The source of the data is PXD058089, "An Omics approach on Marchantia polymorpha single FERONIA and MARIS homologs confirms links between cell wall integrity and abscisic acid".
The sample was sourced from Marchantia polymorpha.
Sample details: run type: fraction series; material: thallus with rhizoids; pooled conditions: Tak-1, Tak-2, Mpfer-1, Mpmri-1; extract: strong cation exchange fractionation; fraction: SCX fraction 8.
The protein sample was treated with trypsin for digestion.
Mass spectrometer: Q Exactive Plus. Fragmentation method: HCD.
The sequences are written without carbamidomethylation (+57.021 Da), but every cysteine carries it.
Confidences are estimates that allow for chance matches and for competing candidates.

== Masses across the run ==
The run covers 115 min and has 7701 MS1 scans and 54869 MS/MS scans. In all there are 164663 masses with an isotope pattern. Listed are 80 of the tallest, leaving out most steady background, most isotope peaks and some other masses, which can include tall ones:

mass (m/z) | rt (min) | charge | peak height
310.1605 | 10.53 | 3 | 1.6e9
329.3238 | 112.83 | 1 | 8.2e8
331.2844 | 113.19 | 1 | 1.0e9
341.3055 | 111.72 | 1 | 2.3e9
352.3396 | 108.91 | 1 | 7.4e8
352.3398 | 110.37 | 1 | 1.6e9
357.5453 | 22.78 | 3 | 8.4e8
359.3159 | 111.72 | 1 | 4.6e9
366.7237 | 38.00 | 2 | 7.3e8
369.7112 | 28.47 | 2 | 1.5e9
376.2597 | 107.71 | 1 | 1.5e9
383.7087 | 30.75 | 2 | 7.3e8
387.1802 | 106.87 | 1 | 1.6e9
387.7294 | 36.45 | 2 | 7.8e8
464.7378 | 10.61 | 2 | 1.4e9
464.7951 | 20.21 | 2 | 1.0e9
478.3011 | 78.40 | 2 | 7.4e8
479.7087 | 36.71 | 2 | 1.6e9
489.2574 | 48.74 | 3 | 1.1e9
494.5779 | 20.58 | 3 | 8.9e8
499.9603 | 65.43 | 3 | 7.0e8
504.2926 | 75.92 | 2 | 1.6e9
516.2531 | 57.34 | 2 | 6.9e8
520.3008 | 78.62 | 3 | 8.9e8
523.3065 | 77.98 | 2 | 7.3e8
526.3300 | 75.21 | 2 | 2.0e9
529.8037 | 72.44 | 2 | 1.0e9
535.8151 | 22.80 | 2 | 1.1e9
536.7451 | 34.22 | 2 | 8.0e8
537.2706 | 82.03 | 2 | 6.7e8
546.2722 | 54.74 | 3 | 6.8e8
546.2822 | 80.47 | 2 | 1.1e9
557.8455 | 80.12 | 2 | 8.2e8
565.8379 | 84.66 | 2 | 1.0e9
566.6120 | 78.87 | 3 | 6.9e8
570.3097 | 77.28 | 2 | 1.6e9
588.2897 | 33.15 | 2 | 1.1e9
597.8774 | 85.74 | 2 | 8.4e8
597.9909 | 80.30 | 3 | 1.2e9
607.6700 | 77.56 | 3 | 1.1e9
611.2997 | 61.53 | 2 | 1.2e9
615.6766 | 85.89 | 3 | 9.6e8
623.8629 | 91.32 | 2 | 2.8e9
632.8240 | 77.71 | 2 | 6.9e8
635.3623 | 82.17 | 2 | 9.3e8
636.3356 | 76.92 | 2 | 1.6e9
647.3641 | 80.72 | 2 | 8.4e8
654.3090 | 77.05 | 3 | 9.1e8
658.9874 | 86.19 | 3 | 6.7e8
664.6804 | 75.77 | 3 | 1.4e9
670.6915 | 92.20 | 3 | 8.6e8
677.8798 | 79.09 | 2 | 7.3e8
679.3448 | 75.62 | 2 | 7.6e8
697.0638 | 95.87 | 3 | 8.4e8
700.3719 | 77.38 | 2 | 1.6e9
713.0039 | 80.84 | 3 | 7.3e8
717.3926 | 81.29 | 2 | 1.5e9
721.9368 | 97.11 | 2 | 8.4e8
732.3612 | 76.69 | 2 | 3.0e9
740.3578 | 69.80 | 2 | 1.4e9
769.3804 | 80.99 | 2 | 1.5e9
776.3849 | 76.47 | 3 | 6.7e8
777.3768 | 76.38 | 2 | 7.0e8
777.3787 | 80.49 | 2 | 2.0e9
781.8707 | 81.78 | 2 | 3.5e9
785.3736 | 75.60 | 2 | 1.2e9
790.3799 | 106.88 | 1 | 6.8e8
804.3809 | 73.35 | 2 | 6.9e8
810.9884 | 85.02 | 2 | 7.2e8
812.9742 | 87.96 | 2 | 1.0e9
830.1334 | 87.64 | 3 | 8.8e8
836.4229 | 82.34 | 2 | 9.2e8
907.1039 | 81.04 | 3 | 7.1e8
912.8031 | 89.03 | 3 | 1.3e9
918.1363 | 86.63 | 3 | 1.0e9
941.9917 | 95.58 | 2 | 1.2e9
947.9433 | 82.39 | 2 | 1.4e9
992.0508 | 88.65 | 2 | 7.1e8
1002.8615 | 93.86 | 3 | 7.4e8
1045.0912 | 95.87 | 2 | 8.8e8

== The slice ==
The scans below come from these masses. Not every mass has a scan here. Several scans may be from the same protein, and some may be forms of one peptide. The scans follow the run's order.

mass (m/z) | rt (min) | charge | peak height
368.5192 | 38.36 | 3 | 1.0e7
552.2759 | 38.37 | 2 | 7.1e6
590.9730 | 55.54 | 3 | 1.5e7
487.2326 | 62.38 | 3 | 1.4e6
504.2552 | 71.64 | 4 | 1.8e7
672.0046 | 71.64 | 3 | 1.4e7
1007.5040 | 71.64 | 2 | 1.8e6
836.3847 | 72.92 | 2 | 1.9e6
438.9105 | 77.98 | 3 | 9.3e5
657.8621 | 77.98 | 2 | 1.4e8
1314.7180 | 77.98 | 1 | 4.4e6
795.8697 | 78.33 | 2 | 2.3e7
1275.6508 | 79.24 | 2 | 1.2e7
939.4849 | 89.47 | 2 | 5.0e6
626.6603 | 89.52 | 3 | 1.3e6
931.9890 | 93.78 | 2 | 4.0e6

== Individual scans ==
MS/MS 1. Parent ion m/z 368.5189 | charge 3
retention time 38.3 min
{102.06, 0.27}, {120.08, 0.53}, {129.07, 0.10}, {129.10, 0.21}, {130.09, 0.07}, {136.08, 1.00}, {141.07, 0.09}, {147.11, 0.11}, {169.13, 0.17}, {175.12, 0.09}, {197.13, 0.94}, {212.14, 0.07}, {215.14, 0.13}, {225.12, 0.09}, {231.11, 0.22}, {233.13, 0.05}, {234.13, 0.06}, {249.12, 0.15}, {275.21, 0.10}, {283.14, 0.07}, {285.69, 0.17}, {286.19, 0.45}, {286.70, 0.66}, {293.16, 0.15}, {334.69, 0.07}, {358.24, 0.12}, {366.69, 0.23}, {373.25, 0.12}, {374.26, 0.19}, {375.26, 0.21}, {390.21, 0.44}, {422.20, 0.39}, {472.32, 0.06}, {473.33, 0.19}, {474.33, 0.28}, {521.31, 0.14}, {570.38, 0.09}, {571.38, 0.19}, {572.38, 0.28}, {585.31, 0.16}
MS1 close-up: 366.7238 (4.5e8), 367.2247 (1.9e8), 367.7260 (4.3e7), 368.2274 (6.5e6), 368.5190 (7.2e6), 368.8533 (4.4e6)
Fragment matches: y1 +K 147.11 | y2 +K 275.21 | y4 +YM[+15.9949] 585.31 | y4^2 293.16 | y5^2 +F 366.69 | y1-H2O 129.10 | y1-NH3 130.09 | y3-CH4SO 358.24 | y4-CH4SO 521.31 | y5-CH4SO^2 334.69 | y6-H2O^2 422.20 | b2-H2O 225.12 | a1 102.06 | a2 215.14 | immonium F 120.08 | immonium Y 136.08
Best hit: ELEFYM[+15.9949]KK
Probability correct: 0.99
Lower-ranked matches: none

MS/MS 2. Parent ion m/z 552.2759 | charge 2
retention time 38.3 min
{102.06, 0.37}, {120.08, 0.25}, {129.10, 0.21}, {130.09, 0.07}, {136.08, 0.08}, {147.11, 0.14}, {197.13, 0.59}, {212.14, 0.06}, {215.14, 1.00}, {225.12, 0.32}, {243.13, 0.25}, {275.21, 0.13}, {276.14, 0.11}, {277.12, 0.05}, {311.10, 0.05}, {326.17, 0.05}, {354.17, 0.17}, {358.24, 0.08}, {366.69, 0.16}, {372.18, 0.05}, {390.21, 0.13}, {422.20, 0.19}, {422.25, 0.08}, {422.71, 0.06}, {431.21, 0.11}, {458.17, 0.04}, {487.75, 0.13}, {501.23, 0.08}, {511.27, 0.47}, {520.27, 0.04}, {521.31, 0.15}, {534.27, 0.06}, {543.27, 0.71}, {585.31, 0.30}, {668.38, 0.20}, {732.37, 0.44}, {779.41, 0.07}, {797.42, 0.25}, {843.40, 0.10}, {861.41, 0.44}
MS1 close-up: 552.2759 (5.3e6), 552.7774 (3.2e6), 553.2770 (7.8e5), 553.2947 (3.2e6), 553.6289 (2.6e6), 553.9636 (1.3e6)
Same neutral mass as scan 1, at another charge and at about the same time. The peaks in common include that scan's y1, y2, y4 and y5^2.
Fragment matches: y1 +K 147.11 | y2 +K 275.21 | y4 +YM[+15.9949] 585.31 | y5 +F 732.37 | y5^2 366.69 | y6 +E 861.41 | y6^2 431.21 | y7^2 +L 487.75 | b2 +EL 243.13 | b3 +E 372.18 | y1-H2O 129.10 | y1-NH3 130.09 | y3-CH4SO 358.24 | y4-CH4SO 521.31 | y5-CH4SO 668.38 | y6-CH4SO 797.42 | y6-H2O 843.40 | b2-H2O 225.12 | b3-H2O 354.17 | b4-H2O 501.23 | a1 102.06 | a2 215.14 | precursor-CH4SO^2 520.27 | precursor-H2O^2 543.27 | internal M[+15.9949]K 276.14 | internal EF 277.12 | internal YM[+15.9949] 311.10 | internal FYM[+15.9949] 458.17 | immonium F 120.08 | immonium Y 136.08
Best hit: ELEFYM[+15.9949]KK
Probability correct: 0.99
Lower-ranked matches: none

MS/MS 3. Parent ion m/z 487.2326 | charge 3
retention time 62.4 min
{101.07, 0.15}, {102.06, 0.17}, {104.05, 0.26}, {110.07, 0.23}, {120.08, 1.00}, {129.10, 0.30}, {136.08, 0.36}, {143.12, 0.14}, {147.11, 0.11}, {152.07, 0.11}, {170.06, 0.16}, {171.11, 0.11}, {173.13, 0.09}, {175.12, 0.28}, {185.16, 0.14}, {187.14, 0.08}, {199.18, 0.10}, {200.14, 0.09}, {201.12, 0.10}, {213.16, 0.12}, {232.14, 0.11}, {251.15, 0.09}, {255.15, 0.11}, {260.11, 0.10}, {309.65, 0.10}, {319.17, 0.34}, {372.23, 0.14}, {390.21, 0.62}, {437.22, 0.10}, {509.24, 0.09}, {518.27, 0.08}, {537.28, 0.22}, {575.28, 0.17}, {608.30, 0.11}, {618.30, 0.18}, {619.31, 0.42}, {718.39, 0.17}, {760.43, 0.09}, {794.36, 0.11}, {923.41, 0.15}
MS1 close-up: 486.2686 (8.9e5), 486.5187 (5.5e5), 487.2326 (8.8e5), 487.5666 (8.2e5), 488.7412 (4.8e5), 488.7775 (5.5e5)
Fragment matches: y1 +R 175.12 | y2 +G 232.14 | y3 +S 319.17 | y4 +A 390.21 | y5 +F 537.28 | b4 437.22 | b7 +LED 794.36 | b8 +Q[+0.9840] 923.41 | a2 201.12 | internal HL 251.15 | immonium E 102.06 | immonium H 110.07 | immonium F 120.08
Best hit: LDAHLEDQ[+0.9840]FASGR
Probability correct: 0.98
Lower-ranked matches: none

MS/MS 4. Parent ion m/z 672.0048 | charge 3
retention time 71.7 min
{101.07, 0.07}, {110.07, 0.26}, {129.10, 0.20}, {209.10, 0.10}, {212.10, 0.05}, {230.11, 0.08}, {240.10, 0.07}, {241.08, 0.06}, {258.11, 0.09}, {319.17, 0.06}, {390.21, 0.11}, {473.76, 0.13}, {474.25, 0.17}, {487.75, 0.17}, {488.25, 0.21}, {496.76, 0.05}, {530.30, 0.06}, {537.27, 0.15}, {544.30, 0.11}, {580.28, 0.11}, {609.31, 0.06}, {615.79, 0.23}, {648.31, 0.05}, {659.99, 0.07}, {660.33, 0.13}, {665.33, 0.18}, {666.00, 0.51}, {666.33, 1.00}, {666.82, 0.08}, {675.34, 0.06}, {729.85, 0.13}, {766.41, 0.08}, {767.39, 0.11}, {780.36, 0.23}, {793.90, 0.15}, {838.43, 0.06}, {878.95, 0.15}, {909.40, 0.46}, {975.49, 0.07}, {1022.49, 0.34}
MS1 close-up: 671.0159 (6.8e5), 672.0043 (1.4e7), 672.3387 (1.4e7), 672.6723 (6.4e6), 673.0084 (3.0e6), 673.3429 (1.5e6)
Relative to scan 3, this peptide measures about 554.32 Da heavier. The peaks in common include scan 3's y3, y4 and y5.
Fragment matches: y3 +SGR 319.17 | y4 +A 390.21 | y5 +F 537.27 | y6 +Q 665.33 | y7 +D 780.36 | y8 +E 909.40 | y9 +L 1022.49 | y10^2 +H 580.28 | y11^2 +A 615.79 | y13^2 +LD 729.85 | y14^2 +K 793.90 | y16^2 +GL 878.95 | b2 +QE 258.11 | b9^2 496.76 | b12^2 +LED 675.34 | y6-NH3 648.31 | b2-H2O 240.10 | b2-NH3 241.08 | b7-H2O 766.41 | b7-NH3 767.39 | b8-NH3 838.43 | b9-NH3 975.49 | b9-H2O^2 487.75 | b9-NH3^2 488.25 | b10-H2O^2 544.30 | b11-NH3^2 609.31 | b12-NH3^2 666.82 | a1 101.07 | a2 230.11 | precursor-H2O^3 666.00 | precursor-NH3^3 666.33 | internal AH 209.10 | immonium H 110.07
Best hit: QEGLKLDAHLEDQFASGR
Probability correct: 0.99
Lower-ranked matches: none

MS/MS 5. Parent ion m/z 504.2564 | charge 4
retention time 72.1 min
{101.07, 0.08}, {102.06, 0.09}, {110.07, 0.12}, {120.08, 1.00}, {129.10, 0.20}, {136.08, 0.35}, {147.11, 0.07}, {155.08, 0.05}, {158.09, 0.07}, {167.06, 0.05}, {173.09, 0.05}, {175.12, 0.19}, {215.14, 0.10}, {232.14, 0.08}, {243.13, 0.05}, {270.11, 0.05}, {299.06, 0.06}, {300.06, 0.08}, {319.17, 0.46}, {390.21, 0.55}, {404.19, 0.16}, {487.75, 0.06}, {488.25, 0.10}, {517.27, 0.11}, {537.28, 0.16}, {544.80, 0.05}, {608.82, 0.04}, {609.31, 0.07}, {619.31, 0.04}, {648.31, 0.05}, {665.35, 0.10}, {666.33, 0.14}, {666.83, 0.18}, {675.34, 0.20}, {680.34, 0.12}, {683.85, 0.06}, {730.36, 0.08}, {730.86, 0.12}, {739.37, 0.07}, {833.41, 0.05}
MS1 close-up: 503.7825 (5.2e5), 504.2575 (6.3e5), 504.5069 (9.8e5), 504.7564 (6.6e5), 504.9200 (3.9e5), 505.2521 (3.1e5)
The same neutral mass as scan 4, at another charge and at about the same time. Shared peaks include that scan's b12^2, y3, y4 and y5.
Fragment matches: y1 +R 175.12 | y2 +G 232.14 | y3 +S 319.17 | y4 +A 390.21 | y5 +F 537.28 | b12^2 675.34 | b13^2 +Q 739.37 | y1-NH3 158.09 | y6-NH3 648.31 | b9-H2O^2 487.75 | b9-NH3^2 488.25 | b11-H2O^2 608.82 | b11-NH3^2 609.31 | b12-H2O^2 666.33 | b12-NH3^2 666.83 | b13-H2O^2 730.36 | b13-NH3^2 730.86 | a1 101.07 | internal LE-CO 215.14 | internal LE 243.13 | immonium E 102.06 | immonium H 110.07 | immonium F 120.08
Best hit: QEGLKLDAHLEDQFASGR
Probability correct: 0.90
Lower-ranked matches: none
Probable co-eluting peptide: GPLHVDVDYLNDR/3 at m/z 504.92, with b2 155.08 | y3 404.19 | y4 517.27 | b6 619.31 | y5 680.34 | b8 833.41

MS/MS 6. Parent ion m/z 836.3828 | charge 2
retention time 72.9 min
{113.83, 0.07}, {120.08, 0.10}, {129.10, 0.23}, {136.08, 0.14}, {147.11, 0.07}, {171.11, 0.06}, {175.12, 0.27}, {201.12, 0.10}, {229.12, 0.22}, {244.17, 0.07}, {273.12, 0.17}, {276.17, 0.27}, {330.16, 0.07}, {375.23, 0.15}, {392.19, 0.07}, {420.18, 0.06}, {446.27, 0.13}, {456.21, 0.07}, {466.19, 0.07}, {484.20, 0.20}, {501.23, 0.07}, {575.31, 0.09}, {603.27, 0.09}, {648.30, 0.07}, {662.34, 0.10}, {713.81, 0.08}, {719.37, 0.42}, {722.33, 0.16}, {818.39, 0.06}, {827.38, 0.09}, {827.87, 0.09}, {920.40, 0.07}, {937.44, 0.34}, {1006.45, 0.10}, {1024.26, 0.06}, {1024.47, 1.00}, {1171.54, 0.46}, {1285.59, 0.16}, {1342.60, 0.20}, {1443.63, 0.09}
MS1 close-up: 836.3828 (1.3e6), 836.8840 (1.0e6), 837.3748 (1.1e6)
Fragment matches: y1 +R 175.12 | y2 +T 276.17 | y3 +V 375.23 | y4 +A 446.27 | y5 +E 575.31 | y6 +S 662.34 | y7 +G 719.37 | y8 +W[+31.9898] 937.44 | y9 +S 1024.47 | y10 +F 1171.54 | y11 +N 1285.59 | y12 +G 1342.60 | y13^2 +T 722.33 | b2 +LD 229.12 | b3 +T 330.16 | b5 +GN 501.23 | b6 +F 648.30 | y8-NH3 920.40 | y9-H2O 1006.45 | y13-NH3^2 713.81 | b5-NH3 484.20 | a2 201.12 | precursor-H2O^2 827.38 | precursor-NH3^2 827.87 | internal AV 171.11 | internal TGN 273.12 | internal TGNF 420.18 | immonium F 120.08
Best hit: LDTGNFSW[+31.9898]GSEAVTR
Probability correct: 0.90
Lower-ranked matches: none

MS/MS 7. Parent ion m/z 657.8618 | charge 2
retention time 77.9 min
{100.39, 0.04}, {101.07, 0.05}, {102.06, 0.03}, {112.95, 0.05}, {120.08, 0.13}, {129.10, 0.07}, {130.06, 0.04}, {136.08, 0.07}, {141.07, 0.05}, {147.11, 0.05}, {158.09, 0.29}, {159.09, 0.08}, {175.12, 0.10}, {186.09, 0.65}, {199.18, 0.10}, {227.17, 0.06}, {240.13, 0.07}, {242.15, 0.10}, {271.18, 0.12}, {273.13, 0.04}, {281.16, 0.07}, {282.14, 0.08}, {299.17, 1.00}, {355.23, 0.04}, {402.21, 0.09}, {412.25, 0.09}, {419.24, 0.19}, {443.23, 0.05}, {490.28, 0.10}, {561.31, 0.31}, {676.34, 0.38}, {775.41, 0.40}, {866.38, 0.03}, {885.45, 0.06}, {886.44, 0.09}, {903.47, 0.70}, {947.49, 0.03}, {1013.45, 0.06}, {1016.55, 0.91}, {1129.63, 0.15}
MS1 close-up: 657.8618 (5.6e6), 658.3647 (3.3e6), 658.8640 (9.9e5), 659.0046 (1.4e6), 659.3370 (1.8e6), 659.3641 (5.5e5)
Fragment matches: y1 +R 175.12 | y3 +PF 419.24 | y4 +A 490.28 | y5 +A 561.31 | y6 +D 676.34 | y7 +V 775.41 | y8 +Q 903.47 | y9 +I 1016.55 | y10 +I 1129.63 | b2 +NA 186.09 | b3 +I 299.17 | b4 +I 412.25 | y3-NH3 402.21 | y8-H2O 885.45 | y8-NH3 886.44 | y8-H2O^2 443.23 | b3-H2O 281.16 | b3-NH3 282.14 | a2 158.09 | a3 271.18 | internal II-CO 199.18 | internal II 227.17 | internal AAP 240.13 | internal IQ 242.15 | internal IIQ 355.23 | immonium Q 101.07 | immonium F 120.08
Best hit: NAIIQVDAAPFR
Probability correct: 0.99
Lower-ranked matches: none

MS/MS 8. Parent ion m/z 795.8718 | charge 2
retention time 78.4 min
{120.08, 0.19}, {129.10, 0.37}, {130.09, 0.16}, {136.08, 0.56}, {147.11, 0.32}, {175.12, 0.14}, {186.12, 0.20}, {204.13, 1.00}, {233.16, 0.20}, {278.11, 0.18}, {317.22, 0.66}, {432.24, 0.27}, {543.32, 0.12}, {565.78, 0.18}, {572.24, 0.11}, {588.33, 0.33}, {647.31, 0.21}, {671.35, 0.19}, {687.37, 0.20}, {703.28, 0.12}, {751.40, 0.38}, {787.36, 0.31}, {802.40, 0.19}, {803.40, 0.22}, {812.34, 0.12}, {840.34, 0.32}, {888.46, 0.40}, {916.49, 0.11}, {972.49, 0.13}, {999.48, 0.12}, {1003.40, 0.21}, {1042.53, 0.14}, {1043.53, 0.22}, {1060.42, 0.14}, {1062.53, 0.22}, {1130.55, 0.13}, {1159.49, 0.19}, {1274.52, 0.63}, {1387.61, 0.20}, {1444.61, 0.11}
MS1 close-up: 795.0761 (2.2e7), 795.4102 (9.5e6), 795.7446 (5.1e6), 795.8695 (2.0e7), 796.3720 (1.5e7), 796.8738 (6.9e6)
Fragment matches: y1 +K 147.11 | y2 +G 204.13 | y3 +I 317.22 | y4 +D 432.24 | y6 +GV 588.33 | y7 +Y 751.40 | y8 +H 888.46 | y10 +NQ 1130.55 | y10^2 565.78 | y11^2 +Y 647.31 | b5 703.28 | b6 +H 840.34 | b7 +Y 1003.40 | b8 +G 1060.42 | b9 +V 1159.49 | b10 +D 1274.52 | b11 +I 1387.61 | b12 +G 1444.61 | y1-H2O 129.10 | y1-NH3 130.09 | y2-H2O 186.12 | y9-NH3 999.48 | a6 812.34 | precursor-NH3^2 787.36 | internal YN 278.11 | immonium Y 136.08
Best hit: [-17.0265]-QWYNQHYGVDIGK
Probability correct: 0.99
Lower-ranked matches: none
Probable co-eluting peptide: IFDLNRPDAPPTEIDGSPGTIR/3 at m/z 794.41, with y1 175.12 | y5 543.32 | y7 687.37 | y8 802.40 | b9 1042.53

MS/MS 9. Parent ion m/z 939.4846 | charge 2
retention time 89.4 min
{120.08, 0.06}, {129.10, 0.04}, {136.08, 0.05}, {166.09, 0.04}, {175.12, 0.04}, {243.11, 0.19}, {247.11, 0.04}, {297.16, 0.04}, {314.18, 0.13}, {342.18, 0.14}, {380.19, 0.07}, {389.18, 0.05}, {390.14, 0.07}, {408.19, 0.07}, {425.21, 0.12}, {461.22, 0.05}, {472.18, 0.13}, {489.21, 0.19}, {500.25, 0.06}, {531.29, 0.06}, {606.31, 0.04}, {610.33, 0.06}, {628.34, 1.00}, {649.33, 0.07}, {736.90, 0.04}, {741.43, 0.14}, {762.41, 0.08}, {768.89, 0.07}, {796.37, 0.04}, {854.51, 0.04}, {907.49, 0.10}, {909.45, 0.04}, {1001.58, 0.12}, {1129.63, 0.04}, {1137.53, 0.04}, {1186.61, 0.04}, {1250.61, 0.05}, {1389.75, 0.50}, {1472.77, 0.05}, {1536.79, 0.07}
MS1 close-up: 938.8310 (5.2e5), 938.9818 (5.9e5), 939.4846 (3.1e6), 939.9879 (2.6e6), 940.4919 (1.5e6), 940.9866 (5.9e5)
Fragment matches: y4 531.29 | y5 +P 628.34 | y6 +L 741.43 | y7 +I 854.51 | y8 +F 1001.58 | y9 +Q 1129.63 | y11 +PY 1389.75 | y12 +M[+15.9949] 1536.79 | y12^2 768.89 | b3 +AGN 243.11 | b4 +V 342.18 | b5 +M[+15.9949] 489.21 | b10 1137.53 | b11 +L 1250.61 | y1-H2O 129.10 | y5-H2O 610.33 | b5-CH4SO 425.21 | b5-NH3 472.18 | a4 314.18 | a5 461.22 | precursor-CH4SO^2 907.49 | internal VM[+15.9949] 247.11 | internal PYQ 389.18 | internal PYQFI 649.33 | internal PYQFIL 762.41 | immonium F 120.08 | immonium Y 136.08
Best hit: AGNVM[+15.9949]PYQFILPPTWK
Probability correct: 0.99
Lower-ranked matches: none

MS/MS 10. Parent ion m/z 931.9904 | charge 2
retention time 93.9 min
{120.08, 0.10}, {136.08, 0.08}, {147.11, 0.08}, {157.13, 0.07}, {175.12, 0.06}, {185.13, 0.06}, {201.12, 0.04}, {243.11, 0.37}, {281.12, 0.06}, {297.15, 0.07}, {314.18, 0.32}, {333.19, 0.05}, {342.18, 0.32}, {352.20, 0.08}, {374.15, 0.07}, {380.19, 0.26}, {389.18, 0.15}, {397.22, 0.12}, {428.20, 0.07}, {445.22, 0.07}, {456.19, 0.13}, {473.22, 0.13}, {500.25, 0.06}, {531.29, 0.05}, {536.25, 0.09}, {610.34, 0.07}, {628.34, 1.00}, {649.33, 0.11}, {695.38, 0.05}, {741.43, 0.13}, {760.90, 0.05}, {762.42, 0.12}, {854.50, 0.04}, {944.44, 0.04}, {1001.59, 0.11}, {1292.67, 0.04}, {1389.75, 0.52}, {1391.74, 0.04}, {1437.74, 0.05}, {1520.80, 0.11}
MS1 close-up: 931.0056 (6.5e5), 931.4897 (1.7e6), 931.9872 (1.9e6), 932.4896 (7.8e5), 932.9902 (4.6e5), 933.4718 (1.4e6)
Fragment matches: y1 +K 147.11 | y2 +W 333.19 | y4 +PT 531.29 | y5 +P 628.34 | y6 +L 741.43 | y7 +I 854.50 | y8 +F 1001.59 | y11 +PYQ 1389.75 | y11^2 695.38 | y12 +M 1520.80 | y12^2 760.90 | b3 +AGN 243.11 | b4 +V 342.18 | b5 +M 473.22 | y5-H2O 610.34 | b5-NH3 456.19 | a4 314.18 | a5 445.22 | internal PYQ 389.18 | internal PYQF 536.25 | internal PYQFI 649.33 | internal PYQFIL 762.42 | immonium F 120.08 | immonium Y 136.08
Best hit: AGNVMPYQFILPPTWK via the M+1 peak
Probability correct: 0.99
Lower-ranked matches: none

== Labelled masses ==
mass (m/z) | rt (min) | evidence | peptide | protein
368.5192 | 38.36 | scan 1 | ELEFYM[+15.9949]KK | 40S ribosomal protein S8 (A0A176VVF4)
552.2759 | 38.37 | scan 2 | ELEFYM[+15.9949]KK | 40S ribosomal protein S8 (A0A176VVF4)
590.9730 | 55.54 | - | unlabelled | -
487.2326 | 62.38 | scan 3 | LDAHLEDQ[+0.9840]FASGR | 40S ribosomal protein S8 (A0A176VVF4)
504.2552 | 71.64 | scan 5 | QEGLKLDAHLEDQFASGR | 40S ribosomal protein S8 (A0A176VVF4)
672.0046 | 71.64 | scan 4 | QEGLKLDAHLEDQFASGR | 40S ribosomal protein S8 (A0A176VVF4)
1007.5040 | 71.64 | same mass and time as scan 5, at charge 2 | QEGLKLDAHLEDQFASGR | 40S ribosomal protein S8 (A0A176VVF4)
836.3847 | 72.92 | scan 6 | LDTGNFSW[+31.9898]GSEAVTR | 40S ribosomal protein S8 (A0A176VVF4)
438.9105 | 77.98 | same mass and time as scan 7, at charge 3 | NAIIQVDAAPFR | 40S ribosomal protein S8 (A0A176VVF4)
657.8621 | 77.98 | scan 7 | NAIIQVDAAPFR | 40S ribosomal protein S8 (A0A176VVF4)
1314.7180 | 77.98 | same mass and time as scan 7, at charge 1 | NAIIQVDAAPFR | 40S ribosomal protein S8 (A0A176VVF4)
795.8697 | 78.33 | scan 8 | [-17.0265]-QWYNQHYGVDIGK | 40S ribosomal protein S8 (A0A176VVF4)
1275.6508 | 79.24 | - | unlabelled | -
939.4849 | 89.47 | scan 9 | AGNVM[+15.9949]PYQFILPPTWK | PsbP C-terminal domain-containing protein (A0A176W0Y3)
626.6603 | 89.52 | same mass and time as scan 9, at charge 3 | AGNVM[+15.9949]PYQFILPPTWK | PsbP C-terminal domain-containing protein (A0A176W0Y3)
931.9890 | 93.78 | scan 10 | AGNVMPYQFILPPTWK via the M+1 peak | PsbP C-terminal domain-containing protein (A0A176W0Y3)

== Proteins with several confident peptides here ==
- Scans 1, 2, 3, 4, 5, 6, 7 and 8: 6 peptides of 40S ribosomal protein S8 (AXG93_4343s1180, A0A176VVF4). These scans cover residues 61-75, 100-124, 158-175 and 199-206 of its 219 residues.